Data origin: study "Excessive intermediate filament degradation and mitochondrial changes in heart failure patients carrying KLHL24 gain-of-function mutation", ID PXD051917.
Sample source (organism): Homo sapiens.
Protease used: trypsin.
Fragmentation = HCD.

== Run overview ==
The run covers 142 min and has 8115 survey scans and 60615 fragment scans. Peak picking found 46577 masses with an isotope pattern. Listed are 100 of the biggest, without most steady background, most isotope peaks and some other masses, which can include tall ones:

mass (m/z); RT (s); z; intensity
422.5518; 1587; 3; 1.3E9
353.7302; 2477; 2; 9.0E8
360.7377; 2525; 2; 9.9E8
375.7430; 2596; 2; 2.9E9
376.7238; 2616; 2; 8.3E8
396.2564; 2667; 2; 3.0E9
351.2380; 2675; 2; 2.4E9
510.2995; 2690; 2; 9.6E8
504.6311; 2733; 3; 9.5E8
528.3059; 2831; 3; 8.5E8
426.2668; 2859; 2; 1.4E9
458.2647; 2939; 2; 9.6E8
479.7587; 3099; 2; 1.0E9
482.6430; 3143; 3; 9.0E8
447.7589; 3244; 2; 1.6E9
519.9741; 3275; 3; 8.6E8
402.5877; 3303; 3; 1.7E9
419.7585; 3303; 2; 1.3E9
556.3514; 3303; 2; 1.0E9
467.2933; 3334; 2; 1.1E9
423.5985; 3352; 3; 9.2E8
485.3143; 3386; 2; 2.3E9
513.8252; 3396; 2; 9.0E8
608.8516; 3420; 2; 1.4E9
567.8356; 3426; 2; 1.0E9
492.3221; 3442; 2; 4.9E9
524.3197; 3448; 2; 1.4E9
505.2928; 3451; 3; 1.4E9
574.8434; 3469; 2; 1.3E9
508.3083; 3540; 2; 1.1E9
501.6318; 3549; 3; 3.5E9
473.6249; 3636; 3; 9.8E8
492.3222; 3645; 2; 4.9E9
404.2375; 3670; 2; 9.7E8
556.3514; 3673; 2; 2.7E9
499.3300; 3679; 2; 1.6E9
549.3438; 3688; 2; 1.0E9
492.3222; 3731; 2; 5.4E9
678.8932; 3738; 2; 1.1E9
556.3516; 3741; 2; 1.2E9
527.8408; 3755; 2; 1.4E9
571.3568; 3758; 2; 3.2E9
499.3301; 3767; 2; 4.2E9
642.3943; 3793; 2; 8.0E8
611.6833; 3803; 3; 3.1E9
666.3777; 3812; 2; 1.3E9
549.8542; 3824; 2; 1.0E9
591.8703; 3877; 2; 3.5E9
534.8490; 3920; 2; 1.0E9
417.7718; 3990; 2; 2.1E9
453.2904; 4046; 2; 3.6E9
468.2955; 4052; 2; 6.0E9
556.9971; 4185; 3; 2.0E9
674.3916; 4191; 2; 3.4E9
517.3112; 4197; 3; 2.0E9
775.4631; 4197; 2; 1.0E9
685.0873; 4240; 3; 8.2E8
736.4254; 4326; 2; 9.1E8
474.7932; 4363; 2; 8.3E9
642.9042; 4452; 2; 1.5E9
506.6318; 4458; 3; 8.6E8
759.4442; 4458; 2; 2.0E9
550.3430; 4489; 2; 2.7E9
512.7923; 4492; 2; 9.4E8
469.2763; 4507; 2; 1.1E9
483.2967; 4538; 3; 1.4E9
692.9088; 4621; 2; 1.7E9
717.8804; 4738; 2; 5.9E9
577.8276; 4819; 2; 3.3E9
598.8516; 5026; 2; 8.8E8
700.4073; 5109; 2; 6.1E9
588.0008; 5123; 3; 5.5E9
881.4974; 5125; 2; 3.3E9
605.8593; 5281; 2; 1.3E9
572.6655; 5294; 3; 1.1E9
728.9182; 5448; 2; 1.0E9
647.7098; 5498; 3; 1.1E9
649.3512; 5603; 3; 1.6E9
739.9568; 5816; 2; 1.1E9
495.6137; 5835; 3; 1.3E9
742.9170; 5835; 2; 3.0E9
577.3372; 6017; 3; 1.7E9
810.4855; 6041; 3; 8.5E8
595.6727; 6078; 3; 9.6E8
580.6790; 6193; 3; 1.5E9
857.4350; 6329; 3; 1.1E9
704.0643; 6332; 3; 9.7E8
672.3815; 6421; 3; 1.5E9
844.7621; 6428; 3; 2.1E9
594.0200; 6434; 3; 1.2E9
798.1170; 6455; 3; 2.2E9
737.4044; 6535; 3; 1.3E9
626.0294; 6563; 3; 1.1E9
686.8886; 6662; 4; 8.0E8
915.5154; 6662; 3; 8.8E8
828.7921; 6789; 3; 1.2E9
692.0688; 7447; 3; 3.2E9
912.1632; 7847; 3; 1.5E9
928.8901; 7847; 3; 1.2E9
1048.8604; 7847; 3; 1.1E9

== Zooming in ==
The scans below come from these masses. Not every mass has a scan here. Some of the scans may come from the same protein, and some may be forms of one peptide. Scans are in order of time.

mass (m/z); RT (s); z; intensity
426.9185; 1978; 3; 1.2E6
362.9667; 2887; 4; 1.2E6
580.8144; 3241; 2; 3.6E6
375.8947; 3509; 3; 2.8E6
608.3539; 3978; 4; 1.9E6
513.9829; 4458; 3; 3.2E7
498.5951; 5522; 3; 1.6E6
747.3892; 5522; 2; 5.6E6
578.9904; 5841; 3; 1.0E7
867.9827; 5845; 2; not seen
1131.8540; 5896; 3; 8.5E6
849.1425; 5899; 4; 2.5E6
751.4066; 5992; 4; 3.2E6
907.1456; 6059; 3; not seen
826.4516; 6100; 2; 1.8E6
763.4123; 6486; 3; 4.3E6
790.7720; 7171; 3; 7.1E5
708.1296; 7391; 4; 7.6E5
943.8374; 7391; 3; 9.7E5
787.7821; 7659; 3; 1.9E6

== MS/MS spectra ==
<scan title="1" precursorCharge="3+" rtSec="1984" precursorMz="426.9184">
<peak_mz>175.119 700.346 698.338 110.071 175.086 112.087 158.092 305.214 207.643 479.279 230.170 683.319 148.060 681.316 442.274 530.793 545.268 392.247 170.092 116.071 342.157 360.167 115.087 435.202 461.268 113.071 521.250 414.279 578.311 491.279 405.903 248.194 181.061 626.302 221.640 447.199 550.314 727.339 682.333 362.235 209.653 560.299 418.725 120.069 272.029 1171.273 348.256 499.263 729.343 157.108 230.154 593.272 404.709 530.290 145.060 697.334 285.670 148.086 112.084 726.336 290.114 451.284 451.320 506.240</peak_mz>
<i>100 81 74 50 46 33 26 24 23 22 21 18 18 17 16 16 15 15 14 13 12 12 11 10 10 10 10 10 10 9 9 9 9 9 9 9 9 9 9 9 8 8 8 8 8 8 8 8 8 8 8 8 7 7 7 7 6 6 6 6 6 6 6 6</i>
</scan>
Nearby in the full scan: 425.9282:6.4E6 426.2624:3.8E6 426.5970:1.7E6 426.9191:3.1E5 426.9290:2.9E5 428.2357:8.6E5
Annotated peaks: none made
Matches: unassigned

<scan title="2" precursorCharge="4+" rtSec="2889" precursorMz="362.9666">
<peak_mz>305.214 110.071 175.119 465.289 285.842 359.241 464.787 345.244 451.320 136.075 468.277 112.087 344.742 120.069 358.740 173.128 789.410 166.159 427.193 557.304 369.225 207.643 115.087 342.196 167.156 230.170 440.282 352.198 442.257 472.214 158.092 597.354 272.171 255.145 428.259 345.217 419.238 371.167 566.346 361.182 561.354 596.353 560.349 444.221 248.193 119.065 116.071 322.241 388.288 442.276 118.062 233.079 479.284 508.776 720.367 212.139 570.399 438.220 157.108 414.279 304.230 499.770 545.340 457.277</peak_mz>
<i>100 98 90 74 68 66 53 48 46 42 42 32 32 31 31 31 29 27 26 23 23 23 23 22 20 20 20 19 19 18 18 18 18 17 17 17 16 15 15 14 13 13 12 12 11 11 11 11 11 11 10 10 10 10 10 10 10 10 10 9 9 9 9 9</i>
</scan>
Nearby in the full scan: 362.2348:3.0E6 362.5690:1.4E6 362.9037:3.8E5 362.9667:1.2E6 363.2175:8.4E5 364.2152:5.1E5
Annotated peaks:
ion	m/z
y1 +K(+304.21)	451.320
y2 +D	566.346
b3 2+ +(+304.21)-LDR	345.217
b5 2+ +GH	442.257
b6 2+ +D	499.770
Imm-H	110.071
Imm-R-NH3	112.087
whole tag	305.214
Matches: {"(+304.21)-LDRGHDK(+304.21)": "probable, 90%"}

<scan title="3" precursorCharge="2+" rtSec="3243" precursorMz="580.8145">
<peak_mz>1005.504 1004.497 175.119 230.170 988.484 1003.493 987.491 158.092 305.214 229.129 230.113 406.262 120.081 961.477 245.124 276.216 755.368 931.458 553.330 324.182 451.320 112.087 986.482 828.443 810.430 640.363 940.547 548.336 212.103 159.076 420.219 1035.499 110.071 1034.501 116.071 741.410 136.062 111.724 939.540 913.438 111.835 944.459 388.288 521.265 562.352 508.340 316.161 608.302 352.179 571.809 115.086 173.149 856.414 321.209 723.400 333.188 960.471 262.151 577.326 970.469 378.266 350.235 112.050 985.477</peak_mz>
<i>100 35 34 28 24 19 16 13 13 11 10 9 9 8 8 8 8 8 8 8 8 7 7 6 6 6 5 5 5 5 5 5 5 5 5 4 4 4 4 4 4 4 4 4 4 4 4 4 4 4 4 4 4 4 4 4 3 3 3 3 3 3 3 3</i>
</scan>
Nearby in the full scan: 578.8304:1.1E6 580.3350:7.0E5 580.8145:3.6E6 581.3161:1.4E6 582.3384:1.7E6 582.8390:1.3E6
Annotated peaks:
ion	m/z
y1 +R	175.119
y2 +S	262.151
y3 +A	333.188
y4 +S	420.219
y5 +T	521.265
y6 +S	608.302
y7 +F	755.368
b1 +(+304.21)-T	406.262
b2 +F	553.330
b3 +S	640.363
b4 +T	741.410
b5 +S	828.443
y1-NH3	158.092
y2-NH3	245.124
y3-NH3	316.161
b4-H2O	723.400
b5-H2O	810.430
a1	378.266
prec-H2O 2+	571.809
Imm-R-NH3	112.087
Imm-F	120.081
whole tag	305.214
Matches: {"(+304.21)-TFSTSASR": "secure, 99%"}

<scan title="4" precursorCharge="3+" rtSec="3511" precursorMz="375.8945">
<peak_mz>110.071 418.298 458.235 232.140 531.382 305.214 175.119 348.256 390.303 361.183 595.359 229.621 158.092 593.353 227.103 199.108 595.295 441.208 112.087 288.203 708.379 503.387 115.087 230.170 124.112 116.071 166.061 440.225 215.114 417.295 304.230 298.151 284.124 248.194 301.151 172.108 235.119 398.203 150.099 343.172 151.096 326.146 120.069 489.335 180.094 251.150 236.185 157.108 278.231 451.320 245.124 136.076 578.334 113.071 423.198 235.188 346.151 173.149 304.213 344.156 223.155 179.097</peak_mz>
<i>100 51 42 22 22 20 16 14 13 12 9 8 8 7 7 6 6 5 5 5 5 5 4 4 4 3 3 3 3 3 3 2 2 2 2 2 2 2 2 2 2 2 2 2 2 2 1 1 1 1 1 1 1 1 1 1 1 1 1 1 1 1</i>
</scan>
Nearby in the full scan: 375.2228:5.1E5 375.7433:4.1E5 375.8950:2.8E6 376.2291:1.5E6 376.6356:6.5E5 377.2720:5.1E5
Annotated peaks:
ion	m/z
y1 +R	175.119
y2 +G	232.140
y3 +E	361.183
y4 +P	458.235
y4 2+	229.621
y5 +H	595.295
y5 2+	298.151
y6 +I	708.379
b1 +(+304.21)-L	418.298
b2 +I	531.382
y1-H2O	157.108
y1-NH3	158.092
y2-NH3	215.114
y3-H2O	343.172
y3-NH3	344.156
y4-H2O	440.225
y4-NH3	441.208
a1	390.303
a2	503.387
int. PE-CO	199.108
int. IH-CO	223.155
int. PE	227.103
int. HP	235.119
int. IH	251.150
int. PEG	284.124
Imm-H	110.071
Imm-R-NH3	112.087
whole tag	305.214
Matches: {"(+304.21)-LIHPEGR": "secure, 99%"}

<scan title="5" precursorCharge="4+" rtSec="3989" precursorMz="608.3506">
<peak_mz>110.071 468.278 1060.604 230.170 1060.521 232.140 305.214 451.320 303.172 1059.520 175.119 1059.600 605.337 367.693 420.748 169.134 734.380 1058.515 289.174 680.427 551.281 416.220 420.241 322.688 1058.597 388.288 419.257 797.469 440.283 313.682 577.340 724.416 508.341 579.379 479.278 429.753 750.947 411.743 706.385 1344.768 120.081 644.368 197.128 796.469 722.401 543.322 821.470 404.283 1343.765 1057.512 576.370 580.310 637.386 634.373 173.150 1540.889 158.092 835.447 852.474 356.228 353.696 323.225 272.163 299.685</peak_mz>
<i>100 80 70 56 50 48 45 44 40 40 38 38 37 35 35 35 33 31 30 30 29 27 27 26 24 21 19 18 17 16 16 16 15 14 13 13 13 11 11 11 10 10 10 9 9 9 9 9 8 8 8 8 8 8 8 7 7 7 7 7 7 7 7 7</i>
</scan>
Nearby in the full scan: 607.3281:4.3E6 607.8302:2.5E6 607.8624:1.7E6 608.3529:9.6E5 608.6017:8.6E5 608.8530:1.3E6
Annotated peaks:
ion	m/z
y1 +K(+304.21)	451.320
y2 +Q	579.379
y3 +T	680.427
y8 2+	750.947
b1 +(+304.21)-Y	468.278
b2 +H	605.337
b2 2+	303.172
b3 +E	734.380
b3 2+	367.693
b4 2+ +P	416.220
a1	440.283
a2	577.340
a3	706.385
int. SSDK(+304.21)	722.401
Imm-H	110.071
whole tag	305.214
Matches: {"(+304.21)-YHEPVSSDK(+304.21)VTQK(+304.21)": "secure, 99%"}

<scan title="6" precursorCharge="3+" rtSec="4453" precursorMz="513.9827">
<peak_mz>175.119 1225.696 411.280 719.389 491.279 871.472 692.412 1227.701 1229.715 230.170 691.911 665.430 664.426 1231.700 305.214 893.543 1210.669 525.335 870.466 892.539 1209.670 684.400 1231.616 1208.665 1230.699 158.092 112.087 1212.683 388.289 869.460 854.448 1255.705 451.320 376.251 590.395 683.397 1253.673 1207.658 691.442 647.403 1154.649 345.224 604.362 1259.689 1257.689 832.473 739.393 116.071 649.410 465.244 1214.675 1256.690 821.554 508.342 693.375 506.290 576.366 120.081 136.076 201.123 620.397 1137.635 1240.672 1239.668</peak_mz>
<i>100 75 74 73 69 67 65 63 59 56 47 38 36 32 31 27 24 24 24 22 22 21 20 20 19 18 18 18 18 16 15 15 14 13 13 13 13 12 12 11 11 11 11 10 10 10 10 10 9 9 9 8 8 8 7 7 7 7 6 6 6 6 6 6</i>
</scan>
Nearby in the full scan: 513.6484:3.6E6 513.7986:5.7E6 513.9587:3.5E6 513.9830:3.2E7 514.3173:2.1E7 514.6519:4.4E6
Annotated peaks:
ion	m/z
y1 +R	175.119
y4 +LTK(+304.21)	821.554
y4 2+	411.280
y6 2+ +ID	525.335
b1 +(+304.21)-A	376.251
b2 +D	491.279
b3 +I	604.362
b4 +D	719.389
b5 +L	832.473
y1-NH3	158.092
y2-NH3	590.395
y3-NH3	691.442
a3	576.366
Imm-R-NH3	112.087
whole tag	305.214
Matches: {"(+304.21)-ADIDLTK(+304.21)R": "uncertain, 50%", "(+304.21)-ADLDITK(+304.21)R": "uncertain, 50%"}

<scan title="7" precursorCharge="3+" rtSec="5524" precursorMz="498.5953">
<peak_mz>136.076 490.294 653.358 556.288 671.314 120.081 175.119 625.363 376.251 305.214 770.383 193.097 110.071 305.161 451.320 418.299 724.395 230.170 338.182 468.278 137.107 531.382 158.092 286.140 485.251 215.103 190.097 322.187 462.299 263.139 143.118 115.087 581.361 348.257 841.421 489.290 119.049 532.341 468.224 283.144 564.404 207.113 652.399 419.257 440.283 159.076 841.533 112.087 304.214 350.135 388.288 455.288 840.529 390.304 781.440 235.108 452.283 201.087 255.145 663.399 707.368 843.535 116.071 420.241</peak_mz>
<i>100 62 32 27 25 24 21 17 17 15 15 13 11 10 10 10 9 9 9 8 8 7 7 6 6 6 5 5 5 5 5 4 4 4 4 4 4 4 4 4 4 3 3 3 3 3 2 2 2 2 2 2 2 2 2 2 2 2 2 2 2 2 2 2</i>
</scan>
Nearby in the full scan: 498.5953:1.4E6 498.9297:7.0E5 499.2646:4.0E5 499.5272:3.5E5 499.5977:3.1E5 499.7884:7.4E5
Annotated peaks:
ion	m/z
y1 +R	175.119
y2 +F	322.187
y3 +Y	485.251
y4 +A	556.288
y5 +D	671.314
y6 +V	770.383
y7 +A	841.421
b1 +(+304.21)-A	376.251
b2 +N	490.294
b3 +Y	653.358
b4 +A	724.395
y1-NH3	158.092
y2-NH3	305.161
y3-NH3	468.224
b4-NH3	707.368
a1	348.257
a2	462.299
a3	625.363
int. YA-CO	207.113
int. VD	215.103
int. YA	235.108
int. AVD	286.140
int. DAY	350.135
Imm-R-NH3	112.087
Imm-F	120.081
Imm-Y	136.076
whole tag	305.214
Matches: {"(+304.21)-ANYAVDAYFR": "secure, 99%"}

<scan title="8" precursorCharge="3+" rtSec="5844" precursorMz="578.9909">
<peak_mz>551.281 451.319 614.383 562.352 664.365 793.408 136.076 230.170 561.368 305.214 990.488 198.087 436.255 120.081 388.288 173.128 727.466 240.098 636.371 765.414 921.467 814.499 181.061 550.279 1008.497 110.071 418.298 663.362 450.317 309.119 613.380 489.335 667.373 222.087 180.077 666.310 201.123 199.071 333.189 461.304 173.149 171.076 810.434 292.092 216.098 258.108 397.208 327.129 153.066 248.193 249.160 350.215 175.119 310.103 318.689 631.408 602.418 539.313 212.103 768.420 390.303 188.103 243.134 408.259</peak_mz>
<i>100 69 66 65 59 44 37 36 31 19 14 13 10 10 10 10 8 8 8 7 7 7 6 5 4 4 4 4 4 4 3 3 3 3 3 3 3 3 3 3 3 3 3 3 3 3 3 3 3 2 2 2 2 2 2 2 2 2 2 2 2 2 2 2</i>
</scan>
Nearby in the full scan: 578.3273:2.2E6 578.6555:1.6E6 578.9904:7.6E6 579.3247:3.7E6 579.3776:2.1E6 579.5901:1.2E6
Annotated peaks:
ion	m/z
y1 +K(+304.21)	451.319
y2 +Y	614.383
y3 +L	727.466
y4 +S	814.499
b1 +(+304.21)-M	436.255
b2 +D	551.281
b3 +I	664.365
b4 +E	793.408
b5 +Q	921.467
b6 +S	1008.497
b6-H2O	990.488
a1	408.259
a3	636.371
a4	765.414
int. SL-CO	173.128
int. QS-CO	188.103
int. QS-H2O	198.087
int. SL	201.123
int. QS	216.098
int. EQ-H2O	240.098
int. IE	243.134
int. EQ	258.108
Imm-Y	136.076
whole tag	305.214
Matches: {"(+304.21)-MDIEQSLYK(+304.21)": "secure, 99%"}

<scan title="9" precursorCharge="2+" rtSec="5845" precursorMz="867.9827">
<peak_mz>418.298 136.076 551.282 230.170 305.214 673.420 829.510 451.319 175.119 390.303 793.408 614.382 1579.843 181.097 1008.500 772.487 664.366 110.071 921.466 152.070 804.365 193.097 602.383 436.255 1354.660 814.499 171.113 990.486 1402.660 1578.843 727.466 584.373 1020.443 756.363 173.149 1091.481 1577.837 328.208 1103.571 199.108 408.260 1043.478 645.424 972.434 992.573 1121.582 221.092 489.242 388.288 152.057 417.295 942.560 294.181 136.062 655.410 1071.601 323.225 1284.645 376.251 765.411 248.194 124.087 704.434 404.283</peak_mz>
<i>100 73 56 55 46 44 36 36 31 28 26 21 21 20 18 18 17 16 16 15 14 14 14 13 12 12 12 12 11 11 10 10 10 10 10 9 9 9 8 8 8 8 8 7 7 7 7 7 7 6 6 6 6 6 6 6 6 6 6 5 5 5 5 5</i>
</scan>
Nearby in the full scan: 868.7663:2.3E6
Same neutral mass as scan 8, in a different charge state and at about the same time. Shared peaks include that scan's b3, b4, b5, b6, y1, y2, y3 and y4.
Annotated peaks:
ion	m/z
y1 +K(+304.21)	451.319
y2 +Y	614.382
y3 +L	727.466
y4 +S	814.499
y5 +Q	942.560
y6 +E	1071.601
b1 +(+304.21)-M	436.255
b2 +D	551.282
b3 +I	664.366
b4 +E	793.408
b5 +Q	921.466
b6 +S	1008.500
b7 +L	1121.582
b8 +Y	1284.645
b6-H2O	990.486
b7-H2O	1103.571
a1	408.260
a4	765.411
Imm-Y	136.076
whole tag	305.214
Matches: {"(+304.21)-MDIEQSLYK(+304.21)": "secure, 99%"}

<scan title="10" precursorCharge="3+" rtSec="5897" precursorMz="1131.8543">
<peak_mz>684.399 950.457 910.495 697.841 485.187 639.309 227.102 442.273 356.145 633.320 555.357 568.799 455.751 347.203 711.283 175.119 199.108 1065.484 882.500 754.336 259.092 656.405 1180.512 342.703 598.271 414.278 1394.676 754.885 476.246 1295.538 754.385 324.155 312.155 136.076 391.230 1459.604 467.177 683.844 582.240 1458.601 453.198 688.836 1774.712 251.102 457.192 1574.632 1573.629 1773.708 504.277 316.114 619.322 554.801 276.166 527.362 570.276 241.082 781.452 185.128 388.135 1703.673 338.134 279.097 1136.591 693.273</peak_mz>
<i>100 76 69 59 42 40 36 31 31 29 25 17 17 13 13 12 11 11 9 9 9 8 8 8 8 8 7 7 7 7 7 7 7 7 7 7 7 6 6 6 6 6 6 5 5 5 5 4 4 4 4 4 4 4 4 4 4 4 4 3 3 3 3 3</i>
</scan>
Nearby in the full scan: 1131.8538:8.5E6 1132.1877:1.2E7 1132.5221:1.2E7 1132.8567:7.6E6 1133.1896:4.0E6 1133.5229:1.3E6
Annotated peaks:
ion	m/z
y1 +R	175.119
y2 +T	276.166
y3 +A	347.203
y4 +E	476.246
y5 +Y	639.309
y6 +D	754.336
y8 +PV	950.457
y9 +D	1065.484
y10 +D	1180.512
y11 +D	1295.538
y12 +Y	1458.601
y13 +D	1573.629
y15 +AE	1773.708
b1 +(+304.21)-H	442.273
b2 +L	555.357
b3 +E	684.399
b3 2+	342.703
b4 +P	781.452
b4 2+	391.230
b5 +E	910.495
b5 2+	455.751
b6 2+ +P	504.277
b7 +E	1136.591
b7 2+	568.799
b8 2+ +E	633.320
b9 +E	1394.676
b9 2+	697.841
b10 2+ +I	754.385
y10-NH3 2+	582.240
b9-H2O 2+	688.836
a1	414.278
a2	527.362
a3	656.405
a5	882.500
int. IA	185.128
int. EP-CO	199.108
int. EP	227.102
int. EE-H2O	241.082
int. DY-CO	251.102
int. EE	259.092
int. DY	279.097
int. DPV	312.155
int. AED	316.114
int. PEP	324.155
int. EPE-H2O	338.134
int. EPE	356.145
int. EEE	388.135
int. EPEP	453.198
int. EPEE	485.187
int. PEEEI	598.271
int. PEPEEE	711.283
Imm-Y	136.076
b10 2+ isotope	754.885
y12 isotope	1459.604
y13 isotope	1574.632
y15 isotope	1774.712
Matches: {"(+304.21)-HLEPEPEEEIIAEDYDDDPVDYEATR": "secure, 99%"}

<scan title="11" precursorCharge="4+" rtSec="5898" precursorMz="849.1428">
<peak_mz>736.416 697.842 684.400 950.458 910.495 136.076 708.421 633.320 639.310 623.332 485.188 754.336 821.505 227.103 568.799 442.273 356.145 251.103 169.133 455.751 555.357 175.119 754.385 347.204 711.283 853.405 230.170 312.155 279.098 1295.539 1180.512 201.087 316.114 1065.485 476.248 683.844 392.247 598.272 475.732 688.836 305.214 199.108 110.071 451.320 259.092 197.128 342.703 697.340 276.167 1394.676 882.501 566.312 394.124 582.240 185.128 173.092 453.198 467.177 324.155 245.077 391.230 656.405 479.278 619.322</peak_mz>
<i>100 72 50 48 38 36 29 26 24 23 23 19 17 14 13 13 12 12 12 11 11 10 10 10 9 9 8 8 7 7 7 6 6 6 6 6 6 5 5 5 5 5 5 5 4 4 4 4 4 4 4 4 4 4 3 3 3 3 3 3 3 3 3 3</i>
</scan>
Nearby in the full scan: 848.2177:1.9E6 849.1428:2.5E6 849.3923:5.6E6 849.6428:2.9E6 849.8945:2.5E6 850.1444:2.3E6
The same neutral mass as scan 10, in a different charge state and at about the same time. Recurring here: scan 10's y3, y4, y5, y6, y8, y9, y10 and y11.
Annotated peaks:
ion	m/z
y1 +R	175.119
y2 +T	276.167
y3 +A	347.204
y4 +E	476.248
y5 +Y	639.310
y6 +D	754.336
y7 +V	853.405
y8 +P	950.458
y8 2+	475.732
y9 +D	1065.485
y10 +D	1180.512
y11 +D	1295.539
b1 +(+304.21)-H	442.273
b2 +L	555.357
b3 +E	684.400
b3 2+	342.703
b4 2+ +P	391.230
b5 +E	910.495
b5 2+	455.751
b7 2+ +PE	568.799
b8 2+ +E	633.320
b9 +E	1394.676
b9 2+	697.842
b10 2+ +I	754.385
y10-NH3 2+	582.240
b9-H2O 2+	688.836
a3	656.405
a5	882.501
int. PV-CO	169.133
int. AT	173.092
int. IA	185.128
int. PV	197.128
int. EP-CO	199.108
int. AE	201.087
int. EP	227.103
int. ED	245.077
int. DY-CO	251.103
int. EE	259.092
int. DY	279.098
int. DPV	312.155
int. AED	316.114
int. PEP	324.155
int. EPE	356.145
int. DYD	394.124
int. EPEP	453.198
int. EPEE	485.188
int. PEEEI	598.272
int. PEPEEE	711.283
Imm-H	110.071
Imm-Y	136.076
whole tag	305.214
Matches: {"(+304.21)-HLEPEPEEEIIAEDYDDDPVDYEATR": "secure, 99%"}

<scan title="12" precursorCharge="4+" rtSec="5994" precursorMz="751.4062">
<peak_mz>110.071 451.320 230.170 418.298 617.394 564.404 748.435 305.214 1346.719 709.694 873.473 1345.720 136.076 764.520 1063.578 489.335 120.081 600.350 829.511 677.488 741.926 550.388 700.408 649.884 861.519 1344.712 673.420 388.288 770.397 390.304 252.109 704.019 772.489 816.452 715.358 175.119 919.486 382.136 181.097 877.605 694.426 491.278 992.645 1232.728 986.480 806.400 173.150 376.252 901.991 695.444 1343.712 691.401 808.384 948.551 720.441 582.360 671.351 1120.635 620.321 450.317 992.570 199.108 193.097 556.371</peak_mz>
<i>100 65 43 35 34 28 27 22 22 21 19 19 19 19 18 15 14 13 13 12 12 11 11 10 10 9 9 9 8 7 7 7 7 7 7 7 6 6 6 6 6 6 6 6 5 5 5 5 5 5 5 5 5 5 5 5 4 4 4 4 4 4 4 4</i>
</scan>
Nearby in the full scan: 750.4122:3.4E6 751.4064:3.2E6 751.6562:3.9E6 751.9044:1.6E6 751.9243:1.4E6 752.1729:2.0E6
Annotated peaks:
ion	m/z
y1 +K(+304.21)	451.320
y2 +V	550.388
y4 2+ +EK(+304.21)	556.371
y6 2+ +FE	694.426
y10 2+	901.991
b1 +(+304.21)-L	418.298
b2 +A	489.335
b3 +Q	617.394
b4 +M	748.435
b5 +I	861.519
b6 +S	948.551
b7 +D	1063.578
b10 2+ +HND	715.358
b12 2+ +AD	808.384
a1	390.304
a4	720.441
int. HN	252.109
Imm-H	110.071
Imm-F	120.081
whole tag	305.214
Matches: {"(+304.21)-LAQMISDHNDADFEEK(+304.21)VK(+304.21)": "secure, 99%"}
Probably co-isolated: (+304.21)-ADEWLMK(+304.21)/2 at m/z 750.92, with b2 491.278, y2 582.360, b3 620.321, y3 695.444, b4 806.400, b5 919.486

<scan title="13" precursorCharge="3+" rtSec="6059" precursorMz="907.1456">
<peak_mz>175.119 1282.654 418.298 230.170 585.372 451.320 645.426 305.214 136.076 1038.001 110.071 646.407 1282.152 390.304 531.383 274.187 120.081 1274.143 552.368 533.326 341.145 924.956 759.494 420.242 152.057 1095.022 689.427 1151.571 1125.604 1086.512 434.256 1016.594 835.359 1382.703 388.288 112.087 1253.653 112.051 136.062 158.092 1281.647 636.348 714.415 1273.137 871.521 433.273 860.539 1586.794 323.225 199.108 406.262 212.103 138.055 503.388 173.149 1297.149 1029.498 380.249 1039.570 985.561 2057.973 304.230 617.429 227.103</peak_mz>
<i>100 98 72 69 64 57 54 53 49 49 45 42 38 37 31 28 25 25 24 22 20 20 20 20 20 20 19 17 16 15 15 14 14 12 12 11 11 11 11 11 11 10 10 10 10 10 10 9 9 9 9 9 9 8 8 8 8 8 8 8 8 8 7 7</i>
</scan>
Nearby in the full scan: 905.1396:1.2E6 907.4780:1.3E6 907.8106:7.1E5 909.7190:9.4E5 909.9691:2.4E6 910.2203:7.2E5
Annotated peaks:
ion	m/z
y1 +R	175.119
y2 +V	274.187
y5 +PLT	585.372
y6 +E	714.415
y16 2+	924.956
y18 2+ +PE	1038.001
y19 2+ +N	1095.022
y20 2+ +I	1151.571
b1 +(+304.21)-L	418.298
b2 +I	531.383
b3 +N	645.426
b5 +PE	871.521
b6 +N	985.561
y1-NH3	158.092
y10-NH3	1125.604
y11-NH3	1253.653
y12-NH3	1382.703
y14-NH3	1586.794
y18-NH3	2057.973
y18-NH3 2+	1029.498
y19-NH3 2+	1086.512
a1	390.304
a2	503.388
a3	617.429
int. PE-CO	199.108
int. NP	212.103
int. PE	227.103
int. NPE	341.145
Imm-R-NH3	112.087
Imm-F	120.081
whole tag	305.214
Matches: {"(+304.21)-LINPENMGFEQSGQREPLTVR": "probable, 90%"}

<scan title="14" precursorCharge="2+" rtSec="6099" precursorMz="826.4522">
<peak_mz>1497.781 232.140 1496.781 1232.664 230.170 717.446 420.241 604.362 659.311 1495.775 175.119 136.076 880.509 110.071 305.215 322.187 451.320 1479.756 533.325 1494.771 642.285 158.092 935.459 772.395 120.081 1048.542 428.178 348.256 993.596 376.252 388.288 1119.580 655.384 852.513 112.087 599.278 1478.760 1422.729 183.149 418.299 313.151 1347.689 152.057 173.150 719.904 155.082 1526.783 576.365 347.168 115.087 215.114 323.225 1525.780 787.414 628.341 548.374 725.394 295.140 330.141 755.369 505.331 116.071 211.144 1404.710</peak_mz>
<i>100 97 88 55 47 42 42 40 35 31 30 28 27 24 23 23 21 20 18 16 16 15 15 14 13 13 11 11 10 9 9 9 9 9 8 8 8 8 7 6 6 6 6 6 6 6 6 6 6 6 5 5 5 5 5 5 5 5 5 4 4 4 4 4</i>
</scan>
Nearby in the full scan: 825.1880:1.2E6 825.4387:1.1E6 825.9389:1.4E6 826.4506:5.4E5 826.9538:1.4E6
Annotated peaks:
ion	m/z
y1 +R	175.119
y2 +G	232.140
y3 +D	347.168
y6 +PSQ	659.311
y7 +L	772.395
y8 +Y	935.459
y9 +L	1048.542
y10 +A	1119.580
y11 +L	1232.664
b1 +(+304.21)-D	420.241
b2 +L	533.325
b3 +A	604.362
b4 +L	717.446
b5 +Y	880.509
b6 +L	993.596
y1-NH3	158.092
y2-NH3	215.114
y3-NH3	330.141
y6-NH3	642.285
y7-NH3	755.369
a2	505.331
a3	576.365
a5	852.513
int. LP-CO	183.149
int. LP	211.144
int. PSQ-H2O	295.140
int. PSQ	313.151
int. PSQD	428.178
Imm-R-NH3	112.087
Imm-Y	136.076
whole tag	305.215
Matches: {"(+304.21)-DLALYLPSQDGR": "secure, 99%"}

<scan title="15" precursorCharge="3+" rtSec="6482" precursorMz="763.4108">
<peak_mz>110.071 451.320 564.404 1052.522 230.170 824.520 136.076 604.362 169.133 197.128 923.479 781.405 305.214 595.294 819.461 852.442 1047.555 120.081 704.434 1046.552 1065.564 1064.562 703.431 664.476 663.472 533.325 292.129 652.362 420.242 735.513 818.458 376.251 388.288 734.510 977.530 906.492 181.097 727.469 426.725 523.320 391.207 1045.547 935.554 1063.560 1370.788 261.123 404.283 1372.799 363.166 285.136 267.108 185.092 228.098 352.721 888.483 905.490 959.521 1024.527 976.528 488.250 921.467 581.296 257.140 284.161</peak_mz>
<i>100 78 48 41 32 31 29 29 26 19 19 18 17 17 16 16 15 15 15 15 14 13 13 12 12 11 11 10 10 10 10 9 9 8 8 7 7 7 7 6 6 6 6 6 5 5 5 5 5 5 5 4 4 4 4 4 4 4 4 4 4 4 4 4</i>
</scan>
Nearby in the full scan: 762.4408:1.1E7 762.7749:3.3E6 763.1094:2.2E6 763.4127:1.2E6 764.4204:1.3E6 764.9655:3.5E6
Annotated peaks:
ion	m/z
y1 +K(+304.21)	451.320
y2 +I	564.404
y3 +Y	727.469
y4 +P	824.520
b1 +(+304.21)-A	376.251
b2 +F	523.320
b3 +E	652.362
b4 +E	781.405
b5 +A	852.442
b6 +A	923.479
b7 +E	1052.522
b8 2+ +H	595.294
y5-NH3	935.554
a7	1024.527
int. HF-CO	257.140
int. PY	261.123
int. EH	267.108
int. HF	285.136
Imm-H	110.071
Imm-F	120.081
Imm-Y	136.076
whole tag	305.214
Matches: {"(+304.21)-AFEEAAEHFQPYIK(+304.21)": "secure, 99%"}
Probably co-isolated: (+304.21)-DLAVDSASPVYQAVIK(+304.21)/3 at m/z 762.11, with b2 533.325, b3 604.362, y3 663.472, b4 703.431, y4 734.510, b5 818.458, b6 905.490, b7 976.528, b8 1063.560

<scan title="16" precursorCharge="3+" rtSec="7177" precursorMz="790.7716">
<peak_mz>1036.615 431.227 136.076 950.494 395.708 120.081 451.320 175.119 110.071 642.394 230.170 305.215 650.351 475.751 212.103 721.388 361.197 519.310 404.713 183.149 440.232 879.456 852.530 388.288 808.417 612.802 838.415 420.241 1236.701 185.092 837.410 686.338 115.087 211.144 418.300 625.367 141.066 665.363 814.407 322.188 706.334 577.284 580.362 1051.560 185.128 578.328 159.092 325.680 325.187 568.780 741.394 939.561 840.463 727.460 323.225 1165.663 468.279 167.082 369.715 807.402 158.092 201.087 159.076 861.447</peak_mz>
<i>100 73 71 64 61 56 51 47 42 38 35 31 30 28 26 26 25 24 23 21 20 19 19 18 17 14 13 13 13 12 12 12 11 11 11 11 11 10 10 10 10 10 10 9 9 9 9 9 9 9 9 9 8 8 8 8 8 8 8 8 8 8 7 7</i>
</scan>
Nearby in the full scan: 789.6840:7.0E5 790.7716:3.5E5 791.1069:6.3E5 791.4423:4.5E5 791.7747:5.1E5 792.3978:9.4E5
Annotated peaks:
ion	m/z
y1 +R	175.119
y6	642.394
y8 +PL	852.530
y9 +S	939.561
y10 +P	1036.615
y11 +E	1165.663
y12 +A	1236.701
b1 +(+304.21)-D	420.241
b2 +V	519.310
b3 +M	650.351
b4 +A	721.388
b5 +S	808.417
b6 +A	879.456
b7 +A	950.494
y1-NH3	158.092
y6-NH3	625.367
b6-H2O	861.447
int. PGSLI	468.279
whole tag	305.215
Matches: {"(+304.21)-DVMASAALAAEPSPLPGSLIR": "secure, 99%"}

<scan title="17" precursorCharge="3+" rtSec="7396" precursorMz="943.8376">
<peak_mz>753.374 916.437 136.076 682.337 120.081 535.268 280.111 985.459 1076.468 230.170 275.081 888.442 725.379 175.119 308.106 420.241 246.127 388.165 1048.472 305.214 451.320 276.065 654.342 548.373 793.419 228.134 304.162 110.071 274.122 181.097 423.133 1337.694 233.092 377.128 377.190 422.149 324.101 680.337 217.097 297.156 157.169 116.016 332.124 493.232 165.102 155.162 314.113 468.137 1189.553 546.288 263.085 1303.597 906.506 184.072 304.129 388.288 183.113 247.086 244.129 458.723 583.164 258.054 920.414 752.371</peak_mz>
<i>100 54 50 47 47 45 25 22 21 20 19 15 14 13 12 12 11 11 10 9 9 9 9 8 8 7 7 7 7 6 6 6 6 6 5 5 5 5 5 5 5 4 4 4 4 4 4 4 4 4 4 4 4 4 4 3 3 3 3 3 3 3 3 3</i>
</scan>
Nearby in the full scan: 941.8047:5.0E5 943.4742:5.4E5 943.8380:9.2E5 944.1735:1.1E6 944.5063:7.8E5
Annotated peaks:
ion	m/z
y1 +R	175.119
y2 +E	304.162
y4 +IE	546.288
y7 +NME	920.414
b3 +(+304.21)-C(+57.02)NT	680.337
b4 +L	793.419
b5 +I	906.506
whole tag	305.214
Matches: {"(+304.21)-C(+57.02)NTLISLIEK(+304.21)ENMEIEER": "probable, 90%"}

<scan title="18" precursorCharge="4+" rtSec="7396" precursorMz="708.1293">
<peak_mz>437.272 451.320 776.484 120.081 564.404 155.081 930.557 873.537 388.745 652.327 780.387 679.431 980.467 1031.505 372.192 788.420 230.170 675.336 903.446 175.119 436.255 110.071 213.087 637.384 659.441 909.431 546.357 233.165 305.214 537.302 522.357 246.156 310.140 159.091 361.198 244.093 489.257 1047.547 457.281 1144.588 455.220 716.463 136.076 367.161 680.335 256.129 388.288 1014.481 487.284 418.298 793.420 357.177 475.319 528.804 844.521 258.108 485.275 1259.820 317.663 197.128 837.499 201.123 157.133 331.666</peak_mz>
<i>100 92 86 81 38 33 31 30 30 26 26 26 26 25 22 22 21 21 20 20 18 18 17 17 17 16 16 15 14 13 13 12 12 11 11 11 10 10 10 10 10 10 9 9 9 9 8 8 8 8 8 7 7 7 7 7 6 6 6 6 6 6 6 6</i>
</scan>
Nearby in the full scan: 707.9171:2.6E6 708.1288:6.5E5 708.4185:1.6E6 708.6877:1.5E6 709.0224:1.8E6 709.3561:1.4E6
Same neutral mass as scan 17, in a different charge state and at about the same time. The peaks in common include that scan's b3, b4 and y1.
Annotated peaks:
ion	m/z
y1 +R	175.119
y5	675.336
b3 +(+304.21)-C(+57.02)NT	680.335
b4 +L	793.420
whole tag	305.214
Matches: {"(+304.21)-C(+57.02)NTLISLIEK(+304.21)ENMEIEER": "uncertain, 60%"}
Probably co-isolated: (+304.21)-MTDQEAIQDLWQWR/3 at m/z 708.69, with y2 361.198, y3 489.257, b2 537.302, b3 652.327, b4 780.387, y5 788.420, y6 903.446, b5 909.431, b6 980.467, y7 1031.505, y8 1144.588

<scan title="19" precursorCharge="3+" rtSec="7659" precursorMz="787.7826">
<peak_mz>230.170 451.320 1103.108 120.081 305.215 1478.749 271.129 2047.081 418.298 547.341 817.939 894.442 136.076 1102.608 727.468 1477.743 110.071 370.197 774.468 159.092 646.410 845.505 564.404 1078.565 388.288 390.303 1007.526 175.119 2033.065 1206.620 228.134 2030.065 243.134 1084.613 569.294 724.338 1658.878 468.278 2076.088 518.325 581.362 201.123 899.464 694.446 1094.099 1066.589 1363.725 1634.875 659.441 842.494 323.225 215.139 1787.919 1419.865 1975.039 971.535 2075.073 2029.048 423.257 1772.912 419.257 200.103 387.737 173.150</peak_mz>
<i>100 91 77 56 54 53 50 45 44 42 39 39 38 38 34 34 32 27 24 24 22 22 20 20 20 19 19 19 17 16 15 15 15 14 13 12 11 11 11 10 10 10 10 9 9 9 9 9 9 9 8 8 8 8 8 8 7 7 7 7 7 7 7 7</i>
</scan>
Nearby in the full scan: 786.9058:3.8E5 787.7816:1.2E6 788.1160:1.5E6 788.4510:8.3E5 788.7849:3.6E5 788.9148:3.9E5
Annotated peaks:
ion	m/z
y1 +K(+304.21)	451.320
y2 +I	564.404
y3 +Y	727.468
y4 +D	842.494
y5 +E	971.535
y6 +I	1084.613
b1 +(+304.21)-L	418.298
b2 +E	547.341
b3 +V	646.410
b4 +Q	774.468
b5 +A	845.505
b11	1634.875
b11 2+	817.939
b12 2+ +Y	899.464
a1	390.303
Imm-F	120.081
Imm-Y	136.076
whole tag	305.215
Matches: {"(+304.21)-LEVQAFERIEDYIK(+304.21)": "secure, 99%"}

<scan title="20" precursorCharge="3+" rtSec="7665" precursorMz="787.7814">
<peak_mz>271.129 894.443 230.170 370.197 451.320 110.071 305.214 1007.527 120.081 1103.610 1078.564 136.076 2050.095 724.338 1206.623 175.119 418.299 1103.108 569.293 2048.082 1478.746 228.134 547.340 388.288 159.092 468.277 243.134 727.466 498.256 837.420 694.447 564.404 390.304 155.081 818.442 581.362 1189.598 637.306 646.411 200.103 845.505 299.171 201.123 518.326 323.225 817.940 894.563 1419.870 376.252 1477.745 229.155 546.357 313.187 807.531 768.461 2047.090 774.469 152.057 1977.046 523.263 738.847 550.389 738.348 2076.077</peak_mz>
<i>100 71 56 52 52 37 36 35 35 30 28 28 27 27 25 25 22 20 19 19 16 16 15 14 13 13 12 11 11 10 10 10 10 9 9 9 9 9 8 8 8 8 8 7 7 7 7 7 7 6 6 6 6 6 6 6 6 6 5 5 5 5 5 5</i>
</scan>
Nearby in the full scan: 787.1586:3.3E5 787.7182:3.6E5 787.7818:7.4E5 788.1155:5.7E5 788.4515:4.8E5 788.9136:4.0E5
Same precursor as scan 19 and at about the same time. The peaks in common include scan 19's b2, b3, b4, b5, b11 2+, y1, y2 and y3.
Annotated peaks:
ion	m/z
y1 +K(+304.21)	451.320
y2 +I	564.404
y3 +Y	727.466
b1 +(+304.21)-L	418.299
b2 +E	547.340
b3 +V	646.411
b4 +Q	774.469
b5 +A	845.505
b11 2+	817.940
b7-H2O	1103.610
a1	390.304
int. VQA	299.171
Imm-F	120.081
Imm-Y	136.076
whole tag	305.214
b11 2+ isotope	818.442
Matches: {"(+304.21)-LEVQAFERIEDYIK(+304.21)": "secure, 99%"}

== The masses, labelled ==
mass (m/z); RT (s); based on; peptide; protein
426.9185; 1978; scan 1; unknown; -
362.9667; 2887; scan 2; (+304.21)-LDRGHDK(+304.21); PQBP1
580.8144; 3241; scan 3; (+304.21)-TFSTSASR; SACS
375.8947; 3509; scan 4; (+304.21)-LIHPEGR; SACS
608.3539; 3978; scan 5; (+304.21)-YHEPVSSDK(+304.21)VTQK(+304.21); CASQ2
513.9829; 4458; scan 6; (+304.21)-ADIDLTK(+304.21)R (I or L uncertain); RPS18 (or a close relative)
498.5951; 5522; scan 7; (+304.21)-ANYAVDAYFR; SMARCA1 (or a close relative)
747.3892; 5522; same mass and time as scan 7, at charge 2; (+304.21)-ANYAVDAYFR; SMARCA1 (or a close relative)
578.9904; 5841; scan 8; (+304.21)-MDIEQSLYK(+304.21); SMARCA1
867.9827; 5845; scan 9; (+304.21)-MDIEQSLYK(+304.21); SMARCA1
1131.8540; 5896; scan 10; (+304.21)-HLEPEPEEEIIAEDYDDDPVDYEATR; PQBP1
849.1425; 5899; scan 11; (+304.21)-HLEPEPEEEIIAEDYDDDPVDYEATR; PQBP1
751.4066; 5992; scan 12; (+304.21)-LAQMISDHNDADFEEK(+304.21)VK(+304.21); UBAP2L
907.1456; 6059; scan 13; (+304.21)-LINPENMGFEQSGQREPLTVR; SACS
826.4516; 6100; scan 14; (+304.21)-DLALYLPSQDGR; SACS
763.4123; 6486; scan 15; (+304.21)-AFEEAAEHFQPYIK(+304.21); CASQ2
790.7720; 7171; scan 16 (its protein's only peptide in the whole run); (+304.21)-DVMASAALAAEPSPLPGSLIR; FSAF1 (rests on one peptide)
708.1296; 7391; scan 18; (+304.21)-C(+57.02)NTLISLIEK(+304.21)ENMEIEER (uncertain); SMARCA1, if the peptide is right
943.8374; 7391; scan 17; (+304.21)-C(+57.02)NTLISLIEK(+304.21)ENMEIEER; SMARCA1
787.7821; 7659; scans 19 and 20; (+304.21)-LEVQAFERIEDYIK(+304.21); CASQ2

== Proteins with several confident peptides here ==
- Scans 2, 10 and 11: 2 peptides of Polyglutamine-binding protein 1 (PQBP1, O60828). These scans cover residues 19-44 and 124-130 of its 265 residues.
- Scans 3, 4, 13 and 14: 4 peptides of Sacsin (SACS, Q9NZJ4). These scans cover residues 1443-1463, 2113-2119, 3904-3915 and 4379-4386 of its 4579 residues.
- Scans 5, 15, 19 and 20: 3 peptides of Calsequestrin-2 (CASQ2, O14958). These scans cover residues 56-68, 153-166 and 181-194 of its 399 residues.
- Scans 7, 8, 9 and 17: 3 peptides of SWI/SNF-related matrix-associated actin-dependent regulator of chromatin subfamily A member 1 (SMARCA1, P28370). These scans cover residues 708-716, 743-752 and 1004-1021 of its 1042 residues. 1 of the peptides could also come from a close relative. Scan 18 may belong here too.